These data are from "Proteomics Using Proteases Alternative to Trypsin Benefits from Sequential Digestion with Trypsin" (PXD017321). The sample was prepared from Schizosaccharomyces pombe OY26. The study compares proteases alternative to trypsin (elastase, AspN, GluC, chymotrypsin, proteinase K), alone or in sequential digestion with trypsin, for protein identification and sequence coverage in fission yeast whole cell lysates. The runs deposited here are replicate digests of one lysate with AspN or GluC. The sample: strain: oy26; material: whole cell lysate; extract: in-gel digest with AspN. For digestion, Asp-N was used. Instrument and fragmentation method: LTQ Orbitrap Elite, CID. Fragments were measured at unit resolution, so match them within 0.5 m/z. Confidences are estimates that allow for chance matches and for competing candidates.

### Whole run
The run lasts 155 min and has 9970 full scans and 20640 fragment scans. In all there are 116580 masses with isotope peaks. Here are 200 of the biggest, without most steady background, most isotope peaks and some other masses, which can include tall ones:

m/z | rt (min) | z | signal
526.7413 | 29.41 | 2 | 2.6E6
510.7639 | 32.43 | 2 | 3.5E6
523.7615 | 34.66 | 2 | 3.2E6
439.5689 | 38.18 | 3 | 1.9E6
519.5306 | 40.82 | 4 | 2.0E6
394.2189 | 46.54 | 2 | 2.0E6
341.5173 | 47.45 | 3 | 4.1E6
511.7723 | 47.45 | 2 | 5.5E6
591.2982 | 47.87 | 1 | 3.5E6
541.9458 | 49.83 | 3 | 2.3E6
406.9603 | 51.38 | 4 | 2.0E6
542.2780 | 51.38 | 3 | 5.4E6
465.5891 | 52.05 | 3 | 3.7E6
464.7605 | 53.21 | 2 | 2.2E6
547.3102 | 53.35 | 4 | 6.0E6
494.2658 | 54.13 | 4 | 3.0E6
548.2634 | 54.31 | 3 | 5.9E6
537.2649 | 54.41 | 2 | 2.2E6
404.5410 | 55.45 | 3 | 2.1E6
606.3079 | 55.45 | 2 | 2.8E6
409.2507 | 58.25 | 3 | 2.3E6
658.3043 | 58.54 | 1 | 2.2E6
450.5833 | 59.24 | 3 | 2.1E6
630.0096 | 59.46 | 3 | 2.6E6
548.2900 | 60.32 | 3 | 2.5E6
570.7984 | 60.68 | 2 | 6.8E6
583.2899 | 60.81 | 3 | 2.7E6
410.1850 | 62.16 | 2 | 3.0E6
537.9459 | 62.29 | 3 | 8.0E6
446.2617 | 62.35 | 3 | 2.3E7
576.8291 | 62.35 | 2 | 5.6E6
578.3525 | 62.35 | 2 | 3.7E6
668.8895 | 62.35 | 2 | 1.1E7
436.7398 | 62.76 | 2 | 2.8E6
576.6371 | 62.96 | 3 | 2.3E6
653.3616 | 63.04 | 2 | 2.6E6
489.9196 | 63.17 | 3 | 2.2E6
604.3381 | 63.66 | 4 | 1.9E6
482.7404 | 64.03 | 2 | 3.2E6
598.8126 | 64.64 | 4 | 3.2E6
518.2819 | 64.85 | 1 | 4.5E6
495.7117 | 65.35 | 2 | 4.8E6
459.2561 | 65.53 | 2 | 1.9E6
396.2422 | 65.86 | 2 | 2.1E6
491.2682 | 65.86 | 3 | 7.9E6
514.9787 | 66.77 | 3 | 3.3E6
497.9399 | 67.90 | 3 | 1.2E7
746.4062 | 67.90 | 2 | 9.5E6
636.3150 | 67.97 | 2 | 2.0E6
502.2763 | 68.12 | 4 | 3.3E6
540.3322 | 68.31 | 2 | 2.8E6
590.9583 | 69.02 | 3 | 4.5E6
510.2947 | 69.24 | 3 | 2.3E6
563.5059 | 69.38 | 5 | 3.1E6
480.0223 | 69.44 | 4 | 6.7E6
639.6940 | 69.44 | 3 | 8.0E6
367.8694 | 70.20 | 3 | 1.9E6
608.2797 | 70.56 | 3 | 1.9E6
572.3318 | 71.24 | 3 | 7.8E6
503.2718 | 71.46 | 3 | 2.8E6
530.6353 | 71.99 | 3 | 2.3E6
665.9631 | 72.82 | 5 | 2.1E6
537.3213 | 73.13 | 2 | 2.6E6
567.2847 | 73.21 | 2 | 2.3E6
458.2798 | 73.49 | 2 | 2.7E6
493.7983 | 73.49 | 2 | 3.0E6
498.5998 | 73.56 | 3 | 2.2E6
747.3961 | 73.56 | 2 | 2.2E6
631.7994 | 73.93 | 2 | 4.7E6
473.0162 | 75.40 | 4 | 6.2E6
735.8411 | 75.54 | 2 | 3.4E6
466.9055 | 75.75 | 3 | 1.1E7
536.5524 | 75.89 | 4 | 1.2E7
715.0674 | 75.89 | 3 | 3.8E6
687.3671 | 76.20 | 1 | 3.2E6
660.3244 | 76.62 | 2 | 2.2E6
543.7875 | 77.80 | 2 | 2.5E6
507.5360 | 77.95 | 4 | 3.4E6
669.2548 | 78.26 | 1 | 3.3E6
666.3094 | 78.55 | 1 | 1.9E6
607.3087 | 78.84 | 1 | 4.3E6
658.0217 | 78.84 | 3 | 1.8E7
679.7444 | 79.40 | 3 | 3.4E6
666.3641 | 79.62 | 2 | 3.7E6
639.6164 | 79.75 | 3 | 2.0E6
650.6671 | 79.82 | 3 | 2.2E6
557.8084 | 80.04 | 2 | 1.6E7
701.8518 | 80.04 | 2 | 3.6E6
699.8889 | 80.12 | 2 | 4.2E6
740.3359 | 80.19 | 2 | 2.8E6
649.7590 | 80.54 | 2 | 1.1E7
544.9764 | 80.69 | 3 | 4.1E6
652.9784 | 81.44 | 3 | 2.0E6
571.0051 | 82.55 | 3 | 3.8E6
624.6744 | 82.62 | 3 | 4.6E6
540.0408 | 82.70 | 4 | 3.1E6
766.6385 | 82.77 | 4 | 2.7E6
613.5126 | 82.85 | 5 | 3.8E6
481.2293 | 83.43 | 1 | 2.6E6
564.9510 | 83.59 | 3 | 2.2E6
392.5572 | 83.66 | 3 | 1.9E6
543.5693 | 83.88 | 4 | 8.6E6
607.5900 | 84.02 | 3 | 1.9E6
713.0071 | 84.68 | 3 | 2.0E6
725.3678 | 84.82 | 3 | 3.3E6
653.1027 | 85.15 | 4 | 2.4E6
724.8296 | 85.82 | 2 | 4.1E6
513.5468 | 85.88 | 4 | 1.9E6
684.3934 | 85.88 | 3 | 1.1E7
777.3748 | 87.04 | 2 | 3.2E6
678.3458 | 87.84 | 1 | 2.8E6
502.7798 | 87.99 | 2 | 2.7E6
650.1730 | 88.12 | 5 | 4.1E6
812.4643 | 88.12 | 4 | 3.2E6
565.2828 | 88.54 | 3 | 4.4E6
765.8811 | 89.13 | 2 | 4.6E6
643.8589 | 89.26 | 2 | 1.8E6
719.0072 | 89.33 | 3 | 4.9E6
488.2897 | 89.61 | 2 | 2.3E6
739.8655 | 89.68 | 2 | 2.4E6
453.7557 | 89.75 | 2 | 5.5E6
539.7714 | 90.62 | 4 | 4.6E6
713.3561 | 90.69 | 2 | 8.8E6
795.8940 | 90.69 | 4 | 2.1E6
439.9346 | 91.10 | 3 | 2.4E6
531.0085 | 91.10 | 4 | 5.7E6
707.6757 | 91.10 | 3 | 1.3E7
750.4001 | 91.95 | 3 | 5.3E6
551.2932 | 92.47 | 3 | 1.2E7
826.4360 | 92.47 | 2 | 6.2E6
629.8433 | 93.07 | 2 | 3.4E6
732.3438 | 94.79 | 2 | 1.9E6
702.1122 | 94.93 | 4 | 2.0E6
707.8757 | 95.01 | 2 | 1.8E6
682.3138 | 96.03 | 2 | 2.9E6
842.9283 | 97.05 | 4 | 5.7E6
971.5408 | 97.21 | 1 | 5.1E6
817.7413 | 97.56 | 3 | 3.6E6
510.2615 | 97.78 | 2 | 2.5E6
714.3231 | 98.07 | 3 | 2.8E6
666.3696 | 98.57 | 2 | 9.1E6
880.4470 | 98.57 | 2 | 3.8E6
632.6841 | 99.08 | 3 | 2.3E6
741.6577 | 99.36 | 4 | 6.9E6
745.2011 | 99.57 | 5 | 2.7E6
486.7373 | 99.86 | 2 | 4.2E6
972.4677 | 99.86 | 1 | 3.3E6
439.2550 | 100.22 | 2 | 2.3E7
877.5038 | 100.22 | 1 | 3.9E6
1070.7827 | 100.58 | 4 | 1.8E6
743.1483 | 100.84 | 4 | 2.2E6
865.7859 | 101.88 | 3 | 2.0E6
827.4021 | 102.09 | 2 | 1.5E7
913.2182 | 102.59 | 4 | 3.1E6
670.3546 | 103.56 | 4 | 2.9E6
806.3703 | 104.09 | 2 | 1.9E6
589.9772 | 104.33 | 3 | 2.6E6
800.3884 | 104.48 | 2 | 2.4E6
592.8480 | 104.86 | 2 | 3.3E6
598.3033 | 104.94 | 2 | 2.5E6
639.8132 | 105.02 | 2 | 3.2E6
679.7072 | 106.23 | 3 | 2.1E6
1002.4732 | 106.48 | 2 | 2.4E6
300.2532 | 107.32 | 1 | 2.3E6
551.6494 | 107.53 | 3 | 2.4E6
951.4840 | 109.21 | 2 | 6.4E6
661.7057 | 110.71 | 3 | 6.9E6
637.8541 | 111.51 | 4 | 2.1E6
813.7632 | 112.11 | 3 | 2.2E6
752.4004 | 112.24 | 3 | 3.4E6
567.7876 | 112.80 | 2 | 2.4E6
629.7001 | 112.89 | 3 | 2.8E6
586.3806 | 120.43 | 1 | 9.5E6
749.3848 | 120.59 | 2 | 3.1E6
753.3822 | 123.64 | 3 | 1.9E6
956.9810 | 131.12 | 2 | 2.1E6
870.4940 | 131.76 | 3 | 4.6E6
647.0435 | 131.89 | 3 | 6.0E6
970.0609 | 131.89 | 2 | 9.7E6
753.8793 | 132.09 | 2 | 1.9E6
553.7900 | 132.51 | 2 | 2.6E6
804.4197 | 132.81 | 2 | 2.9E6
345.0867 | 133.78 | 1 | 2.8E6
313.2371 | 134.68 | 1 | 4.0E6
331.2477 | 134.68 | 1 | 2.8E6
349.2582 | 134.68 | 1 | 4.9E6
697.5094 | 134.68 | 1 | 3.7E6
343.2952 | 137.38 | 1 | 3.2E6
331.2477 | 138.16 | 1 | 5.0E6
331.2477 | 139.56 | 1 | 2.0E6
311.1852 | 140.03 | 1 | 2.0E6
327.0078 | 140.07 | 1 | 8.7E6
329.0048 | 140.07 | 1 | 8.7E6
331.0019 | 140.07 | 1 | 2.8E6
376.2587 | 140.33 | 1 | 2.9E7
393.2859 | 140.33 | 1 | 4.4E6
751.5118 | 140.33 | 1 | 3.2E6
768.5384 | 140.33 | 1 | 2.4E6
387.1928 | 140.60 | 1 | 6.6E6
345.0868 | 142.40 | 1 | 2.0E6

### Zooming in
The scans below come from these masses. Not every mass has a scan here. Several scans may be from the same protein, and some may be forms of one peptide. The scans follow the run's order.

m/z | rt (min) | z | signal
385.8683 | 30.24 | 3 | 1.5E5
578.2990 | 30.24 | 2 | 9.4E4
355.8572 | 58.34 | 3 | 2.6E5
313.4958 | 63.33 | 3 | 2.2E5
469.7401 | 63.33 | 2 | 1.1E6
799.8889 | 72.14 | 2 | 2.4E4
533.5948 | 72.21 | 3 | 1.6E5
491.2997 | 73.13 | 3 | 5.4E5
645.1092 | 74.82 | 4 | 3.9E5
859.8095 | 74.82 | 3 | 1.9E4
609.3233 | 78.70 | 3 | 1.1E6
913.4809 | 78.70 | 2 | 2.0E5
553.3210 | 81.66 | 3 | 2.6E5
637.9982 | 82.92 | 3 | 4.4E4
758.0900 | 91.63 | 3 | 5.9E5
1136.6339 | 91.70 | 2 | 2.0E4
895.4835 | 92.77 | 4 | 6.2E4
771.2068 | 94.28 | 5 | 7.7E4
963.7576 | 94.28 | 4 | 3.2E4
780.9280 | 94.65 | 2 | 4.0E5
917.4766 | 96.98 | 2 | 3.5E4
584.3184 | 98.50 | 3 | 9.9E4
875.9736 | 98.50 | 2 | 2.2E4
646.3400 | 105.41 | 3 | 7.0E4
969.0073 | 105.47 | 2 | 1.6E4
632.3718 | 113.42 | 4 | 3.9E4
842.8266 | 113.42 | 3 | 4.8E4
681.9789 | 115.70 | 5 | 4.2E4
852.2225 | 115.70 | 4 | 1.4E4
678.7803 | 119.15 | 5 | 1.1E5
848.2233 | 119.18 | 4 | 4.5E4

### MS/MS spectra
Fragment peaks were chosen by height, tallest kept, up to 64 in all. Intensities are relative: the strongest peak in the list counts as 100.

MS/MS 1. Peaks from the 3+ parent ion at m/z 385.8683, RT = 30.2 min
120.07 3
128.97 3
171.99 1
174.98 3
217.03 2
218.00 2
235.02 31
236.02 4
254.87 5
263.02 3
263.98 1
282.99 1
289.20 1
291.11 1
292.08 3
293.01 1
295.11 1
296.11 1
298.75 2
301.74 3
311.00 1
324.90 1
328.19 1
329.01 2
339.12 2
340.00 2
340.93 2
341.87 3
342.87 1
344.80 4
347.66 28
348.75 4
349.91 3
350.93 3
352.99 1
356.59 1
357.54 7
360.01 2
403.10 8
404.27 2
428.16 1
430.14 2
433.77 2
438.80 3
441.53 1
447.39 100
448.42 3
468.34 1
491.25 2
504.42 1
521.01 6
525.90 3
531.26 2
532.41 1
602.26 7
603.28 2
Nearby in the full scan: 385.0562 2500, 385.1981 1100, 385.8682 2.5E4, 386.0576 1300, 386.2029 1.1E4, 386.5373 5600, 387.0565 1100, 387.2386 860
Peak annotations:
F immonium: 120.07
y(1): 174.98
a(2): 235.02
b(2): 263.02
y(5)^2+: 301.74
y(8)^3+: 347.66
y(3): 403.10
y(3) isotope: 404.27
y(7)^2+: 447.39
y(4): 531.26
y(5): 602.26
y(5) isotope: 603.28
First choice: DFYKAKNNR
Assignment confidence: confident, 99%

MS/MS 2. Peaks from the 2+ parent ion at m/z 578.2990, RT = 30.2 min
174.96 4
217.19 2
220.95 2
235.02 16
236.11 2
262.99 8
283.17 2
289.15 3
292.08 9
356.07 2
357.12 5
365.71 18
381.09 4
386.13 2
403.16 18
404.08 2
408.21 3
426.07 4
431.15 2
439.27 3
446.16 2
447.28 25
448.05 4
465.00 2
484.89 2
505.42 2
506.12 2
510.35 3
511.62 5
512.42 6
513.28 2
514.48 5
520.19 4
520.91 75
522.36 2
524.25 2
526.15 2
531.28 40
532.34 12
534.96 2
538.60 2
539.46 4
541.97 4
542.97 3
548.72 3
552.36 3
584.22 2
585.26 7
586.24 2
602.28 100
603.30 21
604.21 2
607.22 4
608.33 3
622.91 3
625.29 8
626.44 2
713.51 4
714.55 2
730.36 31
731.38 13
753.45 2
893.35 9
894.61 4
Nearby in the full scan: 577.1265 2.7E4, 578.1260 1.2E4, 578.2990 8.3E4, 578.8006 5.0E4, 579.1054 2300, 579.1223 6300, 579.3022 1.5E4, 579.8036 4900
Same neutral mass as scan 1, in a different charge state and at about the same time. The peaks in common include scan 1's b(2), y(1), y(3), y(4), y(5) and y(7)^2+.
Peak annotations:
y(1): 174.96
a(2): 235.02
b(2): 262.99
y(2): 289.15
y(6)^2+: 365.71
y(3): 403.16
y(3) isotope: 404.08
b(3)-H2O: 408.21
b(3): 426.07
y(7)^2+: 447.28
y(8)^2+: 520.91
y(4): 531.28
y(4) isotope: 532.34
y(5)-NH3: 585.26
y(5)-NH3 isotope: 586.24
y(5): 602.28
y(5) isotope: 603.30
b(5)-H2O: 607.22
b(5): 625.29
b(5) isotope: 626.44
y(6): 730.36
y(6) isotope: 731.38
b(6): 753.45
y(7): 893.35
First choice: DFYKAKNNR
Assignment confidence: confident, 99%

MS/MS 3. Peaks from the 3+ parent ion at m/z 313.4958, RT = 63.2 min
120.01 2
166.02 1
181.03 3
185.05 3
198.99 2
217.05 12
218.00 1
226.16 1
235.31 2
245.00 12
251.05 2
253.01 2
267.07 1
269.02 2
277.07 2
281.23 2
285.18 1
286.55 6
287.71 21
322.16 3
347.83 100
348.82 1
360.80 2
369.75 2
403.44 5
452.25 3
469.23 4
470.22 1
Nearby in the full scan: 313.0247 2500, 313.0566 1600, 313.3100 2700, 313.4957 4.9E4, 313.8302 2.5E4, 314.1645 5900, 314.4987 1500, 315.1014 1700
Peak annotations:
F immonium: 120.01
a(2): 217.05
b(2): 245.00
y(2): 322.16
y(5)^2+: 347.83
y(3): 469.23
First choice: DEPKFRF
Assignment confidence: confident, 99%

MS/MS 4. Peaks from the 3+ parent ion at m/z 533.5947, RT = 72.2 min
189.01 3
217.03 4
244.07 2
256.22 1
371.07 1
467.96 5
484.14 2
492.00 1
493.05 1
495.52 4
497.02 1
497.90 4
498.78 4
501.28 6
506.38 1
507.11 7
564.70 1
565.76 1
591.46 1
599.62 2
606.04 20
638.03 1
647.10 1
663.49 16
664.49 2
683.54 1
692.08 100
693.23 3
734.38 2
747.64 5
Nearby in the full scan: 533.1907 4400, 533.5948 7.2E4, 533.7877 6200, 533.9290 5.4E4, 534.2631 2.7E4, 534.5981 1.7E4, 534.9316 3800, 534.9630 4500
Peak annotations:
a(2): 189.01
b(2): 217.03
y(8)^2+: 467.96
y(13)^3+: 495.52
y(10)^2+: 606.04
y(11)^2+ or y(5): 663.49
y(12)^2+: 692.08
First choice: DTGDFESIAKYKPQ
Assignment confidence: fairly confident, 90%

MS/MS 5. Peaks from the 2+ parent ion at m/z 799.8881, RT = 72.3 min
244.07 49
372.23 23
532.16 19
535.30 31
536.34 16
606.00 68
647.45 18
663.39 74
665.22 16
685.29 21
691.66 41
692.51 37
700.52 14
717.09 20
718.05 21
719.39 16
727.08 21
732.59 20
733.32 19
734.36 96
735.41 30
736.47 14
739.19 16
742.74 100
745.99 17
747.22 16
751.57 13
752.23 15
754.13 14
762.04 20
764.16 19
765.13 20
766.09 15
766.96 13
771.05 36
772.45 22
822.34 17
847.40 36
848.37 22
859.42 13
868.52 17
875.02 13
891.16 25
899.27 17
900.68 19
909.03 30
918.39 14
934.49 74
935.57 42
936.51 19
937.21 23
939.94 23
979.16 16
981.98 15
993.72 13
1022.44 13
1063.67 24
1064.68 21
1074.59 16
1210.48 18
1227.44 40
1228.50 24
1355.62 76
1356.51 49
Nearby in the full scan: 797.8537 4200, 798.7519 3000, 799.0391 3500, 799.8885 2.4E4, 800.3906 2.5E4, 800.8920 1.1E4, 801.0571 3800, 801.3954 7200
Peak annotations:
y(2): 244.07
y(3): 372.23
y(4): 535.30
y(10)^2+: 606.00
y(5): 663.39
b(6): 665.22
y(12)^2+: 691.66
y(6): 734.36
y(6) isotope: 735.41
y(13)^2+: 742.74
b(7): 752.23
y(7): 847.40
y(7) isotope: 848.37
b(9)-H2O: 918.39
y(8): 934.49
y(8) isotope: 935.57
y(9): 1063.67
b(11)-NH3 or y(10): 1210.48
b(11): 1227.44
b(11) isotope: 1228.50
b(12): 1355.62
b(12) isotope: 1356.51
First choice: DTGDFESIAKYKPQ
Assignment confidence: confident, 99%

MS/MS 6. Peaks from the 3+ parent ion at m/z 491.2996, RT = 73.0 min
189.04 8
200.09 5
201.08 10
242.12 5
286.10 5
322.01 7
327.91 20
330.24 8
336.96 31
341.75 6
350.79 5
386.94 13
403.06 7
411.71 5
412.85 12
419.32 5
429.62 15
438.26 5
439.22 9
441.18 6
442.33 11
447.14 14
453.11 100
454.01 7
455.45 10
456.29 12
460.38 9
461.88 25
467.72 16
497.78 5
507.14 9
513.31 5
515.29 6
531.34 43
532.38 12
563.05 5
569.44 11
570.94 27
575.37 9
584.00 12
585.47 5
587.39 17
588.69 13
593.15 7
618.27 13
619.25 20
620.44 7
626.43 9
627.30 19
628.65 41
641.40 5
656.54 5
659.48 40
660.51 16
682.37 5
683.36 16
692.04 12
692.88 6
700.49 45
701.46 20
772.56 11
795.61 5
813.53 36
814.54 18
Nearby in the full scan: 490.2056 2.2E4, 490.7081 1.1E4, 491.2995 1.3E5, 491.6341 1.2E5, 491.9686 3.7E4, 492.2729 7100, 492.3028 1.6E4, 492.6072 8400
Peak annotations:
b(6)^2+: 350.79
y(7)^2+: 386.94
y(4)-H2O: 442.33
y(12)^3+: 453.11
y(4): 460.38
b(9)^2+: 507.14
y(5)-H2O: 513.31
y(5): 531.34
y(5) isotope: 532.38
b(5)-H2O: 569.44
b(10)^2+: 570.94
b(5): 587.39
y(11)^2+: 628.65
y(6): 659.48
y(6) isotope: 660.51
b(12)^2+: 692.04
b(6): 700.49
b(6) isotope: 701.46
y(7): 772.56
b(7): 813.53
b(7) isotope: 814.54
First choice: DTLRTILKAKLEA
Assignment confidence: confident, 99%

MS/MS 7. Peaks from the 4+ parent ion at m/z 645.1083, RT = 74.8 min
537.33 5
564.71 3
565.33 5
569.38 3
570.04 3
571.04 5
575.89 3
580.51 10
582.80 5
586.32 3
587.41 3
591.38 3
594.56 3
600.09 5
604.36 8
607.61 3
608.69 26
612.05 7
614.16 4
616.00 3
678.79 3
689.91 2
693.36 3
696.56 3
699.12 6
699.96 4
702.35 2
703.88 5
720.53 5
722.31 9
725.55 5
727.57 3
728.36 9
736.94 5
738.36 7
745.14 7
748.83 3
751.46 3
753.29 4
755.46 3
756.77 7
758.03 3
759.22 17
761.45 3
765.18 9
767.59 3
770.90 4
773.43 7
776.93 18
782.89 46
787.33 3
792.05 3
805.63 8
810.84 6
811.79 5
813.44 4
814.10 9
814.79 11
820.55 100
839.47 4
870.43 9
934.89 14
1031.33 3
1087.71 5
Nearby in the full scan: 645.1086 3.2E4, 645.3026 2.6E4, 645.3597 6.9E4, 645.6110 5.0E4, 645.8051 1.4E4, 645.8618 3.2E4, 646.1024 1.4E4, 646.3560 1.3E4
Peak annotations:
b(17)^3+: 580.51
b(21)^3+: 728.36
y(21)^3+: 765.18
y(14)^2+: 776.93
b(22)^3+: 782.89
y(15)^2+: 820.55
b(17)^2+: 870.43
b(18)^2+: 934.89
First choice: DAVPKKLDASKASSLNLEKVSYLT
Assignment confidence: confident, 99%

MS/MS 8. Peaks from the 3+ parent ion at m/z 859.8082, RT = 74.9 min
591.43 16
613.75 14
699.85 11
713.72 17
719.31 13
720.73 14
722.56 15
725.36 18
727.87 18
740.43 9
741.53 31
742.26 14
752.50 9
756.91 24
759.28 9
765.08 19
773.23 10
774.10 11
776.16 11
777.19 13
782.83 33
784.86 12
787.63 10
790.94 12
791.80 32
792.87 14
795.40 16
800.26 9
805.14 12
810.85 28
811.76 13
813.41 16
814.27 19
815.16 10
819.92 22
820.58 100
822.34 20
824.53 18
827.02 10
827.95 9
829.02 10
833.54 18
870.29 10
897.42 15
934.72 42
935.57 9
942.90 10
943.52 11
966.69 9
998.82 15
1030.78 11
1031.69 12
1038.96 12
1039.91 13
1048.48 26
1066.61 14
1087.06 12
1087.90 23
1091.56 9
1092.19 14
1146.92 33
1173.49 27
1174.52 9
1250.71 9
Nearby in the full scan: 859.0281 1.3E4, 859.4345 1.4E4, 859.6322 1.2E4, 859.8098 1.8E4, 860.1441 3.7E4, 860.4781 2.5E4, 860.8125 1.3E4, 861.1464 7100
The same neutral mass as scan 7, at another charge and at about the same time. The peaks in common include scan 7's b(17)^2+, b(18)^2+, b(22)^3+, y(14)^2+ and y(15)^2+.
Peak annotations:
b(14)^2+: 699.85
b(7): 752.50
y(14)^2+: 777.19
b(22)^3+: 782.83
b(16)^2+: 813.41
y(15)^2+: 820.58
b(17)^2+: 870.29
b(18)^2+: 934.72
b(19)^2+: 998.82
b(20)^2+ or y(9)-H2O: 1048.48
y(9): 1066.61
b(21)^2+: 1091.56
y(21)^2+: 1146.92
First choice: DAVPKKLDASKASSLNLEKVSYLT
Assignment confidence: confident, 99%

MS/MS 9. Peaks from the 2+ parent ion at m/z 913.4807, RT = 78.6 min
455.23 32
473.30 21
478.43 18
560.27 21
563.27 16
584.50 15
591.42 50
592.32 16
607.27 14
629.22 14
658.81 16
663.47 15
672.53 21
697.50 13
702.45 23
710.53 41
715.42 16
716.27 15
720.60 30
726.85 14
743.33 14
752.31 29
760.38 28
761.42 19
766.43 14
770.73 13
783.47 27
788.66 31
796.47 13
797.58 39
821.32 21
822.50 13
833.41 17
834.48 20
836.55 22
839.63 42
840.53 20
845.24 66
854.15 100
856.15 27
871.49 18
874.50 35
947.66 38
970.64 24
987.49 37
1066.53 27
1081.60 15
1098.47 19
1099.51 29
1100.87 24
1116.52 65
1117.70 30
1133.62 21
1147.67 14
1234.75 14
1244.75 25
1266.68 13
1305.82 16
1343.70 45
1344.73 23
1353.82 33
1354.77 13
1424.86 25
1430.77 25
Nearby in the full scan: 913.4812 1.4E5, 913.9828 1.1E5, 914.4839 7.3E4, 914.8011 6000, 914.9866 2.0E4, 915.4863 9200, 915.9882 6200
Peak annotations:
b(5)-H2O: 455.23
b(5): 473.30
b(6): 560.27
b(7)-H2O: 629.22
y(6): 710.53
b(8)-NH3: 743.33
b(8): 760.38
b(15)^2+: 797.58
y(7): 839.63
y(7) isotope: 840.53
b(16)^2+: 854.15
y(16)^2+: 856.15
b(9): 874.50
b(10): 987.49
y(9): 1066.53
b(11)-H2O: 1098.47
b(11)-NH3: 1099.51
b(11): 1116.52
b(11) isotope: 1117.70
b(12): 1244.75
y(11): 1266.68
b(13): 1343.70
b(13) isotope: 1344.73
y(12): 1353.82
y(12) isotope: 1354.77
y(13): 1424.86
b(14): 1430.77
First choice: DASKASSLNLEKVSYLT
Assignment confidence: confident, 99%

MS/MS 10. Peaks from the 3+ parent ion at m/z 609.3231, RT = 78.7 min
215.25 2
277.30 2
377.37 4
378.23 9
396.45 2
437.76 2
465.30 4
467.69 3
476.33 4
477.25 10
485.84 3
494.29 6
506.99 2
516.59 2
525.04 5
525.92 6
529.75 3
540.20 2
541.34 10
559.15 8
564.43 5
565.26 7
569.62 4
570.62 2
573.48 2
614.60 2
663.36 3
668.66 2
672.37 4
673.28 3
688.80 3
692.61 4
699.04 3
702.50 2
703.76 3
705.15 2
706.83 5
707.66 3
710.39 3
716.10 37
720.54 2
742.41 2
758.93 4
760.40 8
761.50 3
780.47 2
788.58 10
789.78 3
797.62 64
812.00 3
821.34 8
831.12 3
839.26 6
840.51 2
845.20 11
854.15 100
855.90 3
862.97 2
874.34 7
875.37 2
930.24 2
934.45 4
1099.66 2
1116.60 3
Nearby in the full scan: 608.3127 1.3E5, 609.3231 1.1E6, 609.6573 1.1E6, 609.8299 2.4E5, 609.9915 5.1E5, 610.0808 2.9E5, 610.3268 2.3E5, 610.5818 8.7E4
The same neutral mass as scan 9, in a different charge state and at about the same time. Shared peaks include scan 9's b(8), b(9), b(11), b(15)^2+, b(16)^2+, y(6), y(7) and y(16)^2+.
Peak annotations:
y(3)-H2O: 378.23
b(9)^2+: 437.76
y(8)^2+: 477.25
b(10)^2+: 494.29
y(15)-H2O^3+: 541.34
b(13)^2+: 672.37
y(6): 710.39
b(14)^2+: 716.10
b(8): 760.40
b(8) isotope: 761.50
b(15)-H2O^2+: 788.58
b(15)^2+: 797.62
y(7)-H2O: 821.34
y(7): 839.26
b(16)-H2O^2+: 845.20
b(16)^2+: 854.15
y(16)^2+: 855.90
b(9): 874.34
b(9) isotope: 875.37
b(11): 1116.60
First choice: DASKASSLNLEKVSYLT
Assignment confidence: confident, 99%

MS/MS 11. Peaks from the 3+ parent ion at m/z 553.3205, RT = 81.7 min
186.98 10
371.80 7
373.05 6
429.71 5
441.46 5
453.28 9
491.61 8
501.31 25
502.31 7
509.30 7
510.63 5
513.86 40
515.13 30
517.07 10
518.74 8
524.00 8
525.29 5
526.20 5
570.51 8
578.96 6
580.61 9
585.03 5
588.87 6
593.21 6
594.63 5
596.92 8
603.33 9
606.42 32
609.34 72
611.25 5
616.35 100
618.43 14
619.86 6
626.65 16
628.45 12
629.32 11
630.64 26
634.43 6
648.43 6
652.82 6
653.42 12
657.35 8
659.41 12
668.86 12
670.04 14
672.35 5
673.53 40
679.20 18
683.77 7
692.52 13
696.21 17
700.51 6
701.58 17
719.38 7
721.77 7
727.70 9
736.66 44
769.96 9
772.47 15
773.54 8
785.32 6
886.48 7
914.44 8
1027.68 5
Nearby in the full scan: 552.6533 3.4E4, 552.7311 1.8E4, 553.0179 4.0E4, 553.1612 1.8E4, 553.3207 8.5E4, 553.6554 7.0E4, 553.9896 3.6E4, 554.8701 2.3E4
Against scan 6, the neutral mass is about 186.06 Da heavier. The peaks in common include scan 6's y(6), y(7), y(11)^2+ and y(12)^3+. Shifted by that mass: scan 6's b(6) to 886.48 (b(8) here).
Peak annotations:
b(2): 186.98
y(12)^3+: 453.28
y(14)^3+: 515.13
b(14)^3+: 524.00
y(11)^2+: 628.45
y(6): 659.41
y(12)-H2O^2+: 670.04
b(6): 672.35
y(12)^2+: 679.20
y(13)^2+: 736.66
y(7): 772.47
y(7) isotope: 773.54
b(8): 886.48
First choice: DADTLRTILKAKLEA
Assignment confidence: confident, 99%

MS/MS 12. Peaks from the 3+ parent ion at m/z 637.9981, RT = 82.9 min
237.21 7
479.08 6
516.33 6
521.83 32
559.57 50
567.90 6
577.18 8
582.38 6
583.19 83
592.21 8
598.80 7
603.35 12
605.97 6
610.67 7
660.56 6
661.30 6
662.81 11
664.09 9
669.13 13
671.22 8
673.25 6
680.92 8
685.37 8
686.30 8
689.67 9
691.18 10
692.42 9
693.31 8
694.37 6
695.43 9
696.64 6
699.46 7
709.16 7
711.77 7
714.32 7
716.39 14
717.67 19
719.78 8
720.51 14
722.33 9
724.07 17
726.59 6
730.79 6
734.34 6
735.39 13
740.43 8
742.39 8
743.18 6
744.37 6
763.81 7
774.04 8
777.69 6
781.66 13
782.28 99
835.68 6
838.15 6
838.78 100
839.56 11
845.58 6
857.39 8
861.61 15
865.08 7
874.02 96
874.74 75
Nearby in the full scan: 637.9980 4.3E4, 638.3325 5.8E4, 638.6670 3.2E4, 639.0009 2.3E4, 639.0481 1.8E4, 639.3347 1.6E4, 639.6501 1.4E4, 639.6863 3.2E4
Peak annotations:
y(2): 237.21
y(15)^3+ or b(15)^3+: 521.83
b(16)^3+: 559.57
b(17)^3+: 583.19
y(5): 592.21
b(7)-H2O: 716.39
b(14)^2+ or y(14)^2+: 717.67
y(6): 720.51
b(7): 734.34
y(15)^2+ or b(15)^2+: 782.28
b(16)^2+: 838.78
b(17)^2+: 874.02
First choice: DYAKAKGGSINSQIEIAF
Assignment confidence: fairly confident, 90%

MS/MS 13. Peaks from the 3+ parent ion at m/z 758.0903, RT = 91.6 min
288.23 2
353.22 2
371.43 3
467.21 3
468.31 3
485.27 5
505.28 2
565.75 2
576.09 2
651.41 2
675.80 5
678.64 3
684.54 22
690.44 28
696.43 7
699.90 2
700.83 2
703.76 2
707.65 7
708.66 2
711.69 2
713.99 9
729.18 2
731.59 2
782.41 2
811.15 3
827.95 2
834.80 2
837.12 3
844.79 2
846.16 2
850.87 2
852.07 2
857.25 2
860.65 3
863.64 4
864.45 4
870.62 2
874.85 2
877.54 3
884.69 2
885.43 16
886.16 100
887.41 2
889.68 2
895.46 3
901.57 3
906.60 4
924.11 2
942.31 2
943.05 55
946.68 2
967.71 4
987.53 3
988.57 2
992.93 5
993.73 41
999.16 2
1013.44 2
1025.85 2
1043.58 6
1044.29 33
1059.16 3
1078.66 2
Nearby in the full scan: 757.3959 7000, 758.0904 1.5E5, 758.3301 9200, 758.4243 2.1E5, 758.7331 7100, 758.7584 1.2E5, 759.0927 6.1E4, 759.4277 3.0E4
Peak annotations:
b(5)-H2O: 485.27
y(20)-H2O^3+ or y(20)-NH3^3+: 690.44
y(21)-H2O^3+: 713.99
b(8)-H2O: 782.41
y(16)^2+: 837.12
y(17)^2+ or a(9): 885.43
b(9)-H2O: 895.46
y(18)^2+: 943.05
y(20)^2+: 1043.58
First choice: DATTNPSLILAASKKPQYAALV
Assignment confidence: fairly confident, 90%

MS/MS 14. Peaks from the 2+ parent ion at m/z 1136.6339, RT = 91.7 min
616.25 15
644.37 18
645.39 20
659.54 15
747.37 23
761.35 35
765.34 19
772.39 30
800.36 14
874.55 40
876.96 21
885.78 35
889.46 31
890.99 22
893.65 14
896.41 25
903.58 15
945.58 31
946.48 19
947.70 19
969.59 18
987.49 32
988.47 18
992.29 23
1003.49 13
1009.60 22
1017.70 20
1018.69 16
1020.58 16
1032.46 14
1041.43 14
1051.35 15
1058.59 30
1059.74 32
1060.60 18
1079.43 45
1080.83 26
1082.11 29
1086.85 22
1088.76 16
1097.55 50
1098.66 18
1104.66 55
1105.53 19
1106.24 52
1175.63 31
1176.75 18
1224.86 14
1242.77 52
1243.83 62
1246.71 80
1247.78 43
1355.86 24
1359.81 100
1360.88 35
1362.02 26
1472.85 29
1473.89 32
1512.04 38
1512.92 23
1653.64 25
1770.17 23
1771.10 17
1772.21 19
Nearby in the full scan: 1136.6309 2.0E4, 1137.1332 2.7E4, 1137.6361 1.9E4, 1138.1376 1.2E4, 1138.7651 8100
Peak annotations:
y(7): 761.35
a(8): 772.39
b(8): 800.36
y(17)^2+: 885.78
y(8): 889.46
b(9)-NH3: 896.41
b(10)-NH3: 1009.60
y(9): 1017.70
y(9) isotope: 1018.69
b(11): 1097.55
b(11) isotope: 1098.66
y(10): 1104.66
y(10) isotope: 1105.53
y(11): 1175.63
y(11) isotope: 1176.75
y(12): 1246.71
y(12) isotope: 1247.78
y(13): 1359.81
y(13) isotope: 1360.88
y(14): 1472.85
y(14) isotope: 1473.89
y(17): 1770.17
y(17) isotope: 1771.10
First choice: DATTNPSLILAASKKPQYAALV
Assignment confidence: fairly confident, 90%

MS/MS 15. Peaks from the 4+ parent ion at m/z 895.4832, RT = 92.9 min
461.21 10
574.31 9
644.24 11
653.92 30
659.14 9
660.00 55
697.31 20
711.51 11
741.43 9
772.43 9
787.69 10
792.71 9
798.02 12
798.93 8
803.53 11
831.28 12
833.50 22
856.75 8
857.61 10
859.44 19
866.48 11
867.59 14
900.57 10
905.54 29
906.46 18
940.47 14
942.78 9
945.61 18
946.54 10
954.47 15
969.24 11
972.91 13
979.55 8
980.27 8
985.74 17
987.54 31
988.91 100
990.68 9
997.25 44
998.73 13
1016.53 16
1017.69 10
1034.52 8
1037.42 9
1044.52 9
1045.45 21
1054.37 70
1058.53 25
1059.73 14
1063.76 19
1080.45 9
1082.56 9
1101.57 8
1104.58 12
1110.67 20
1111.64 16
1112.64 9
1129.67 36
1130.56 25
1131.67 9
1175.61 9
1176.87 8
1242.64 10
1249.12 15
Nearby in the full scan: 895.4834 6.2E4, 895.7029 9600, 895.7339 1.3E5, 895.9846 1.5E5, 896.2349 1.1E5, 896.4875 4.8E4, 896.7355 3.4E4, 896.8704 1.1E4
Peak annotations:
b(4)-H2O: 461.21
b(5)-H2O: 574.31
b(14)^2+: 798.02
b(16)^2+: 905.54
y(18)^2+: 942.78
b(8): 954.47
b(19)^2+: 1054.37
b(9): 1082.56
b(20)-H2O^2+: 1101.57
y(10): 1104.58
b(20)^2+: 1110.67
y(11): 1175.61
y(24)^2+: 1249.12
First choice: DFESIAKYKPQDATTNPSLILAASKKPQYAALV
Assignment confidence: confident, 99%

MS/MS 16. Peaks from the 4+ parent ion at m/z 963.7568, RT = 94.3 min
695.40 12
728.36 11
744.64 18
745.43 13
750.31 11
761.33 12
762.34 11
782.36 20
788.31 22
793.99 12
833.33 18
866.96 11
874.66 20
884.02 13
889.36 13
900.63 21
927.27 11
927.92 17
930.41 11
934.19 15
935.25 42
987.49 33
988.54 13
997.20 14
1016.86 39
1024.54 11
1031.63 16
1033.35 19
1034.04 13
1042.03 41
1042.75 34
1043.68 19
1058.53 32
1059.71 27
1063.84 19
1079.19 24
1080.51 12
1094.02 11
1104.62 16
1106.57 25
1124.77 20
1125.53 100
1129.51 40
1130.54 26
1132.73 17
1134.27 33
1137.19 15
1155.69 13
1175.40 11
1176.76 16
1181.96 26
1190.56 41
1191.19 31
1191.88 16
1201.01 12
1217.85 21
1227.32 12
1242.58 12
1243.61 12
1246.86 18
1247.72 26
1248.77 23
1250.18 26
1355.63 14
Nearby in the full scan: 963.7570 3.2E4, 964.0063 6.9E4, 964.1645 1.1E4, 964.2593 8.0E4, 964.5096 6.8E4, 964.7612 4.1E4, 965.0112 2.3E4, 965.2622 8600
Against scan 15, this peptide measures about 273.09 Da heavier. The peaks in common include scan 15's y(10). Moved by the same mass, divided by the ion's charge: scan 15's b(9) to 1355.63 (b(12) here), b(16)^2+ to 1042.03 (b(19)^2+ here), b(19)^2+ to 1190.56 (b(22)^2+ here), y(18)^2+ to 1079.19 (y(21)^2+ here).
Peak annotations:
y(7): 761.33
b(16)^2+: 884.02
y(8): 889.36
b(19)^2+: 1042.03
y(21)^2+: 1079.19
y(10): 1104.62
y(31)^3+ or b(31)^3+: 1106.57
b(21)^2+: 1134.27
b(22)^2+: 1190.56
y(12): 1246.86
b(12): 1355.63
First choice: DTGDFESIAKYKPQDATTNPSLILAASKKPQYAALV
Assignment confidence: confident, 99%

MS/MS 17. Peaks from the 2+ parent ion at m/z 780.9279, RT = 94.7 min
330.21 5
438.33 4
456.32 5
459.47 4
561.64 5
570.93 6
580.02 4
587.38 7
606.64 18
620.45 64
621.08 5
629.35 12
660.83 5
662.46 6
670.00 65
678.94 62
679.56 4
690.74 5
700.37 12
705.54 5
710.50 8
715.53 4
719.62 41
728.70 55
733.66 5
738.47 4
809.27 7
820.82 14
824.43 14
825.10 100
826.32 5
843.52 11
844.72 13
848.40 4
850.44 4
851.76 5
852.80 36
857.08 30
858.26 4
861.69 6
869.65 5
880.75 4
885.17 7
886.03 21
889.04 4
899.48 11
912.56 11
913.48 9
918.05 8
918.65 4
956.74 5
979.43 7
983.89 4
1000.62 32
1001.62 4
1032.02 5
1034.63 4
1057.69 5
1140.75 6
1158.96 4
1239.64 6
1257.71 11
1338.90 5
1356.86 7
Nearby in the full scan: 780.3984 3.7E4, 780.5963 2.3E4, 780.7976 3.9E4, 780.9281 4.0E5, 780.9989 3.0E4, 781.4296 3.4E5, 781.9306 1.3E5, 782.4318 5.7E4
Peak annotations:
b(3): 330.21
b(5): 587.38
b(12)^2+: 629.35
y(7): 662.46
b(13)^2+: 678.94
b(6): 700.37
y(8)-H2O: 715.53
b(14)^2+: 728.70
y(9)-H2O: 843.52
y(9): 861.69
b(8): 899.48
b(9): 1000.62
b(9) isotope: 1001.62
b(10): 1057.69
b(11)-H2O: 1140.75
b(12)-H2O: 1239.64
b(12): 1257.71
b(13)-H2O: 1338.90
b(13): 1356.86
First choice: (ac)-SSLEQLKATGTVVVS
Assignment confidence: confident, 99%

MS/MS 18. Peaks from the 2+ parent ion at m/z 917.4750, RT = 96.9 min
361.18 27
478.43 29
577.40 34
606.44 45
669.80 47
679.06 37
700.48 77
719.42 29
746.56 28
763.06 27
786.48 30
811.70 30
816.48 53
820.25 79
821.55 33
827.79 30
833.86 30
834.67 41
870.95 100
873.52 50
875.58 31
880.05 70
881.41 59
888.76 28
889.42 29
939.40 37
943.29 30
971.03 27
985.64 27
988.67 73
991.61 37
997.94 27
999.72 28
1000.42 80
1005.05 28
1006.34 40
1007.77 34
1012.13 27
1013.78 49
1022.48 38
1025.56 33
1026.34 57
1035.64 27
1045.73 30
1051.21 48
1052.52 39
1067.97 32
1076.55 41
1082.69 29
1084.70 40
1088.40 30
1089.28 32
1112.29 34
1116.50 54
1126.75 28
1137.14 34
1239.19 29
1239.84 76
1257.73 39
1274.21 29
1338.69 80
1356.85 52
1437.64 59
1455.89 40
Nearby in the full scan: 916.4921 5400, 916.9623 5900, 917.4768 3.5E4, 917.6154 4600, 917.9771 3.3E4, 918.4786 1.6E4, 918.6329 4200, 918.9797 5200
Compared with scan 17, this peptide measures about 273.09 Da heavier. Shared peaks include scan 17's b(6), b(9), b(12) and b(13).
Peak annotations:
y(4)-H2O: 361.18
y(5): 478.43
y(6): 577.40
b(6): 700.48
b(7)-NH3: 811.70
y(9): 834.67
b(9): 1000.42
y(11): 1006.34
b(12): 1257.73
b(13): 1356.85
b(14): 1455.89
First choice: (ac)-SSLEQLKATGTVVVSDTG
Assignment confidence: fairly confident, 90%

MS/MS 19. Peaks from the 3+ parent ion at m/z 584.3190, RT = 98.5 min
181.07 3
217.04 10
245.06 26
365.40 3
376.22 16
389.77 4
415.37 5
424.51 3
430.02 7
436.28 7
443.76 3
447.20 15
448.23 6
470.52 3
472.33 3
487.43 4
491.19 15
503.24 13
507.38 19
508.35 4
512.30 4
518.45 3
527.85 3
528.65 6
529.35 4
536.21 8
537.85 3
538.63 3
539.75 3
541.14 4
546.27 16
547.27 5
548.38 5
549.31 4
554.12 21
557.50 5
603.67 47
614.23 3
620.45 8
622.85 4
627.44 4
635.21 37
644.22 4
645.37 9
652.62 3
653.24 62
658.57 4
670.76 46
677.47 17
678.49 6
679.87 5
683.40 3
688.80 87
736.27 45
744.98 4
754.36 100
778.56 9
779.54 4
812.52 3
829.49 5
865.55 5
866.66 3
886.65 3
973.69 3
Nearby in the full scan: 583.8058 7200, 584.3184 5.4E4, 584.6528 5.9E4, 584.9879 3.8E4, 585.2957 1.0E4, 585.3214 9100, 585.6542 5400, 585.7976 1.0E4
Peak annotations:
a(2): 217.04
b(2): 245.06
y(3): 365.40
b(3): 376.22
y(8)^2+: 389.77
y(4): 436.28
b(4): 447.20
b(4) isotope: 448.23
b(9)^2+: 487.43
y(15)^3+: 503.24
y(5): 507.38
y(5) isotope: 508.35
b(10)^2+: 537.85
b(5): 546.27
b(5) isotope: 547.27
y(11)^2+: 554.12
y(12)^2+: 603.67
y(6): 620.45
b(12)^2+: 622.85
b(6)-H2O: 627.44
b(6): 645.37
y(13)^2+: 653.24
b(13)^2+: 658.57
y(7): 677.47
y(7) isotope: 678.49
y(14)^2+: 688.80
y(15)^2+: 754.36
y(8): 778.56
y(8) isotope: 779.54
y(9): 865.55
y(9) isotope: 866.66
b(8): 886.65
b(9): 973.69
First choice: DEMAVVKLSTGIAAFAK
Assignment confidence: confident, 99%

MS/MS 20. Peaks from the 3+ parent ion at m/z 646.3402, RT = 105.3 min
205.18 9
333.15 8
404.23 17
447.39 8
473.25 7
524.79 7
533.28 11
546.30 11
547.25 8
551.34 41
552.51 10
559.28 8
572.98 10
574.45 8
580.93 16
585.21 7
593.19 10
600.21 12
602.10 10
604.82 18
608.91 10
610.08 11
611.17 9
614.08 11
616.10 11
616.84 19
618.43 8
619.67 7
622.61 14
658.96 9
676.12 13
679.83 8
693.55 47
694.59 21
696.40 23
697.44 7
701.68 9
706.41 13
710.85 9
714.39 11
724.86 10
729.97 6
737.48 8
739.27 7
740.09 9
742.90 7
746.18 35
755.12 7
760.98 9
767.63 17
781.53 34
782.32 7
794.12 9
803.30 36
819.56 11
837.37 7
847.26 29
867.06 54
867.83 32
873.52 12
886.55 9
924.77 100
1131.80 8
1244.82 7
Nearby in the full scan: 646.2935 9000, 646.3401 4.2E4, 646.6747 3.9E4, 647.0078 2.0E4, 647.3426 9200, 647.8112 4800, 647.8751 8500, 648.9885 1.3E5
Compared with scan 19, this peptide measures about 186.06 Da heavier. The peaks in common include that scan's b(5) and b(8). Moved by the same mass, divided by the ion's charge: that scan's y(3) to 551.34 (y(5) here), y(5) to 693.55 (y(7) here), y(12)^2+ to 696.40 (y(14)^2+ here), y(13)^2+ to 746.18 (y(15)^2+ here), y(14)^2+ to 781.53 (y(16)^2+ here).
Peak annotations:
y(2): 205.18
y(3): 333.15
y(4): 404.23
y(5)-H2O: 533.28
b(5): 546.30
y(5): 551.34
y(5) isotope: 552.51
b(12)-H2O^2+: 614.08
b(18)^3+: 616.84
y(7): 693.55
y(7) isotope: 694.59
y(14)^2+: 696.40
y(15)^2+: 746.18
b(15)^2+: 767.63
y(16)^2+: 781.53
b(16)-H2O^2+: 794.12
b(16)^2+: 803.30
y(17)^2+: 847.26
b(17)^2+: 867.06
b(8): 886.55
b(18)^2+: 924.77
b(12): 1244.82
First choice: DEMAVVKLSTGIAAFAKDA
Assignment confidence: confident, 99%

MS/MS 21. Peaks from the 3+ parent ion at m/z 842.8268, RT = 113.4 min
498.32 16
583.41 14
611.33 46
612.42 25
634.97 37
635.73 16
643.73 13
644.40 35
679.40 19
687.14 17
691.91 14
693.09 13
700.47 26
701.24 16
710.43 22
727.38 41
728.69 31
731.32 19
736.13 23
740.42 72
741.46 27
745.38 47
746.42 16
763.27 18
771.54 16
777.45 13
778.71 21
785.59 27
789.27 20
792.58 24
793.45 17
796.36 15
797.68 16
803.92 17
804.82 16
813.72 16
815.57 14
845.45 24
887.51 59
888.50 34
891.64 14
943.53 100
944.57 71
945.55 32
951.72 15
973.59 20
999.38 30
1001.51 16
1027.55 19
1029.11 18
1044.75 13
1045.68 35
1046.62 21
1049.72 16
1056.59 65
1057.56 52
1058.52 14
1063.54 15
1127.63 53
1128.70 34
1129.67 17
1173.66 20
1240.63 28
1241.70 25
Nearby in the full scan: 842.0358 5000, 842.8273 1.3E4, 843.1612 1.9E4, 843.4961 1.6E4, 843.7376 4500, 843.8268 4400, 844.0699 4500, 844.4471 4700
Peak annotations:
b(4): 498.32
a(5): 583.41
b(5): 611.33
b(11)-H2O^2+: 634.97
b(12)^2+: 700.47
b(13)^2+: 736.13
b(6): 740.42
b(7): 887.51
b(7) isotope: 888.50
y(9): 943.53
b(9)-H2O: 1027.55
b(9): 1045.68
y(10): 1056.59
y(10) isotope: 1057.56
y(11): 1127.63
y(11) isotope: 1128.70
b(10): 1173.66
y(12): 1240.63
y(12) isotope: 1241.70
First choice: DRLLIEFGTKILAIVPGRVSTEV
Assignment confidence: confident, 99%

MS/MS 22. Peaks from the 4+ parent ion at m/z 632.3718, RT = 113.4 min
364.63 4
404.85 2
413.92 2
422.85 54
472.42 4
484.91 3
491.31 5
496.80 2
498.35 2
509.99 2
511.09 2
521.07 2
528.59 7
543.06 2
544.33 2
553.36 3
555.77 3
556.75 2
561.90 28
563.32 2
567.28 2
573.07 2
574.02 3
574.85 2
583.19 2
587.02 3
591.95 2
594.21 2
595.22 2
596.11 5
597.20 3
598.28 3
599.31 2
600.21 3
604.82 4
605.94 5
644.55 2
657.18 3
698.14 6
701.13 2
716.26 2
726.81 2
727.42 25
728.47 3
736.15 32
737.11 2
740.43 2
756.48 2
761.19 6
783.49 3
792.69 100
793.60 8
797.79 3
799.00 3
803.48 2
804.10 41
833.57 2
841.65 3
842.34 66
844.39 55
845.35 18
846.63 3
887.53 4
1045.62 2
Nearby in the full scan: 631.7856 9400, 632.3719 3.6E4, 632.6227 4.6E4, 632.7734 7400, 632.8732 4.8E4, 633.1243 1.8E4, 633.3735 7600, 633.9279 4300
Same neutral mass as scan 21, in a different charge state and at about the same time. Recurring here: scan 21's b(6), b(7) and b(13)^2+.
Peak annotations:
y(8)^2+: 422.85
b(15)^3+: 561.90
b(13)^2+: 736.15
b(6): 740.43
b(14)^2+: 792.69
b(22)^3+: 804.10
b(15)^2+: 842.34
y(8): 844.39
y(8) isotope: 845.35
b(7): 887.53
First choice: DRLLIEFGTKILAIVPGRVSTEV
Assignment confidence: confident, 99%

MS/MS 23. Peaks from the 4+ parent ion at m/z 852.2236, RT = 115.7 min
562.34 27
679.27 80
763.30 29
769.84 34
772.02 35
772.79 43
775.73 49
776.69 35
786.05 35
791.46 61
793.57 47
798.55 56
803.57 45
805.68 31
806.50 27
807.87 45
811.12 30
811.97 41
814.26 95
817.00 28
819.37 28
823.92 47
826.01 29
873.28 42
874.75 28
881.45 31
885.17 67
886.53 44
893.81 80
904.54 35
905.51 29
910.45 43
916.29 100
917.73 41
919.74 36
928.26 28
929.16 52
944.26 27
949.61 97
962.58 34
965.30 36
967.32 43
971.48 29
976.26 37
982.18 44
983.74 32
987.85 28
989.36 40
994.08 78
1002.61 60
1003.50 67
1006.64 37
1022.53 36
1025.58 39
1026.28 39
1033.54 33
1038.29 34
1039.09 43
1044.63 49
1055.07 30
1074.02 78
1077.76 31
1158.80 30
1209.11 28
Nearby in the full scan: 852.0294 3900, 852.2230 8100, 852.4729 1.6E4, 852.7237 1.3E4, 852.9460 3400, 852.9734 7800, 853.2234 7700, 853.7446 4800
Peak annotations:
b(5): 562.34
b(16)^2+: 811.12
y(16)^2+: 893.81
y(17)^2+: 929.16
b(9)-H2O: 971.48
b(9): 989.36
y(18)^2+: 1002.61
y(19)^2+: 1038.29
y(22)^2+: 1158.80
y(23)^2+: 1209.11
First choice: DEM(ox)AVVKLSTGIAAFAKDADTLRTILKAKLEA
Assignment confidence: confident, 99%

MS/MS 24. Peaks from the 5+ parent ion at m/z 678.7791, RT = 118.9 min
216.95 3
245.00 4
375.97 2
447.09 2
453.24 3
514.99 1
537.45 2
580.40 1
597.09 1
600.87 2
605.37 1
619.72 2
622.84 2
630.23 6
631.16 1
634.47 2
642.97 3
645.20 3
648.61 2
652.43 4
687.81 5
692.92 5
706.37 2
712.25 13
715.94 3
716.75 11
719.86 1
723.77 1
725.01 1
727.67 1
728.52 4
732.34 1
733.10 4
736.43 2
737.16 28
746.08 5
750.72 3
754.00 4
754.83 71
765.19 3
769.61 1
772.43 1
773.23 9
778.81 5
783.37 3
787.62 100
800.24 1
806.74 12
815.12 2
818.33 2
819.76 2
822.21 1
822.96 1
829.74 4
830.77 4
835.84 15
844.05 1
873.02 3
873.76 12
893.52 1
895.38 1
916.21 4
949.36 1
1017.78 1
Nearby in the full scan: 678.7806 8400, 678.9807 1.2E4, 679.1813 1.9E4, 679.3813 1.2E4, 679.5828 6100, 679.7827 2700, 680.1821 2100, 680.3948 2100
Against scan 19, the neutral mass is about 1638.92 Da heavier. Shared peaks include that scan's b(2), b(3) and b(6).
Peak annotations:
a(2): 216.95
b(2): 245.00
b(3): 375.97
b(6): 645.20
b(7) or y(22)^3+: 773.23
y(23)^3+: 806.74
y(24)^3+ or b(24)^3+: 835.84
b(25)^3+: 873.76
First choice: DEMAVVKLSTGIAAFAKDADTLRTILKAKLEA
Assignment confidence: confident, 99%

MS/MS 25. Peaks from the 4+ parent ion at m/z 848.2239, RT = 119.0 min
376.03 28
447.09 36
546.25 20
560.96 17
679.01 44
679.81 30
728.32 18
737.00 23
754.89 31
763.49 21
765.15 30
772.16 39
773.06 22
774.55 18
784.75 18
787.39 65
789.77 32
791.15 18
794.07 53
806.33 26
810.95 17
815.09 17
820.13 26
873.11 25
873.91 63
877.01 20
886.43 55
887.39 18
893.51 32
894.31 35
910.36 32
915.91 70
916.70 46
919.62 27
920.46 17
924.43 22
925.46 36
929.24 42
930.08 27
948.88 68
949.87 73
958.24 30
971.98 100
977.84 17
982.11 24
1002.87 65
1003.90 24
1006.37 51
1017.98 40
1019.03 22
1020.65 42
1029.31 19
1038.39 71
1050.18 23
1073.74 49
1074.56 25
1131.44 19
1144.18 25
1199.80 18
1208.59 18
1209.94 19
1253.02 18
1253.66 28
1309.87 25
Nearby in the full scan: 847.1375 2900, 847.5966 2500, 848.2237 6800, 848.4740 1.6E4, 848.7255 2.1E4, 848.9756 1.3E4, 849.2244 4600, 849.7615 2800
Against scan 23, the neutral mass is about 16.00 Da lighter. The peaks in common include scan 23's y(16)^2+, y(17)^2+, y(18)^2+ and y(19)^2+. Shifted by that mass: scan 23's b(5) to 546.25.
Peak annotations:
b(3): 376.03
b(4): 447.09
b(5): 546.25
y(12)^2+ or b(20)^3+: 679.01
y(14)^2+ or y(7): 772.16
b(8): 886.43
b(8) isotope: 887.39
y(16)^2+: 893.51
b(18)^2+: 924.43
y(17)^2+: 929.24
y(27)^3+: 948.88
b(28)^3+: 977.84
y(28)^3+: 982.11
y(18)^2+: 1002.87
b(20)^2+: 1017.98
y(19)^2+: 1038.39
y(20)^2+: 1073.74
b(11): 1131.44
b(24)^2+ or y(24)^2+: 1253.02
b(25)^2+: 1309.87
First choice: DEMAVVKLSTGIAAFAKDADTLRTILKAKLEA
Assignment confidence: confident, 99%

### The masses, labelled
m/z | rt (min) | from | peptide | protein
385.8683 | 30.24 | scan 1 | DFYKAKNNR | tal1
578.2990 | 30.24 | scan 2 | DFYKAKNNR | tal1
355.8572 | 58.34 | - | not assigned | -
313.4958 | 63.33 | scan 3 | DEPKFRF | tal1
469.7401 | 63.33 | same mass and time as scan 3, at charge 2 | DEPKFRF | tal1
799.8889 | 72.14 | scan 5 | DTGDFESIAKYKPQ | tal1
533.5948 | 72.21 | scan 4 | DTGDFESIAKYKPQ | tal1
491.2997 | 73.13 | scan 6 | DTLRTILKAKLEA | tal1
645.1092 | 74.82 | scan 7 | DAVPKKLDASKASSLNLEKVSYLT | tal1
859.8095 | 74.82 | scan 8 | DAVPKKLDASKASSLNLEKVSYLT | tal1
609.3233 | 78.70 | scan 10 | DASKASSLNLEKVSYLT | tal1
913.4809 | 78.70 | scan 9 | DASKASSLNLEKVSYLT | tal1
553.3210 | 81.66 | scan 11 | DADTLRTILKAKLEA | tal1
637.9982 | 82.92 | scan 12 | DYAKAKGGSINSQIEIAF | tal1
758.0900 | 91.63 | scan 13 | DATTNPSLILAASKKPQYAALV | tal1
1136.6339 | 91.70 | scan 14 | DATTNPSLILAASKKPQYAALV | tal1
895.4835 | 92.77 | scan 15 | DFESIAKYKPQDATTNPSLILAASKKPQYAALV | tal1
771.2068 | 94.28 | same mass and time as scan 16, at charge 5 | DTGDFESIAKYKPQDATTNPSLILAASKKPQYAALV | tal1
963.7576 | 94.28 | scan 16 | DTGDFESIAKYKPQDATTNPSLILAASKKPQYAALV | tal1
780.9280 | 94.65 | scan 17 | (ac)-SSLEQLKATGTVVVS | tal1
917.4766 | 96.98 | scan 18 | (ac)-SSLEQLKATGTVVVSDTG | tal1
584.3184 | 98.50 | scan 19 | DEMAVVKLSTGIAAFAK | tal1
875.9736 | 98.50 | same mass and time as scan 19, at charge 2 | DEMAVVKLSTGIAAFAK | tal1
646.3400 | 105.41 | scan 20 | DEMAVVKLSTGIAAFAKDA | tal1
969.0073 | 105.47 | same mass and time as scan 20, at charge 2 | DEMAVVKLSTGIAAFAKDA | tal1
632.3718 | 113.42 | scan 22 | DRLLIEFGTKILAIVPGRVSTEV | tal1
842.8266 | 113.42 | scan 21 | DRLLIEFGTKILAIVPGRVSTEV | tal1
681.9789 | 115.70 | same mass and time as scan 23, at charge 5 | DEM(ox)AVVKLSTGIAAFAKDADTLRTILKAKLEA | tal1
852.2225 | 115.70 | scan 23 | DEM(ox)AVVKLSTGIAAFAKDADTLRTILKAKLEA | tal1
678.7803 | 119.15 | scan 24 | DEMAVVKLSTGIAAFAKDADTLRTILKAKLEA | tal1
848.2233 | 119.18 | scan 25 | DEMAVVKLSTGIAAFAKDADTLRTILKAKLEA | tal1

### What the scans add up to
- Scans 1, 2, 3, 4, 5, 6, 7, 8, 9, 10, 11, 12, 13, 14, 15, 16, 17, 18, 19, 20, 21, 22, 23, 24 and 25: 17 peptides of Transaldolase (tal1, O42700). These scans cover residues 2-52, 57-97, 184-192, 256-286 and 291-322 of its 322 residues.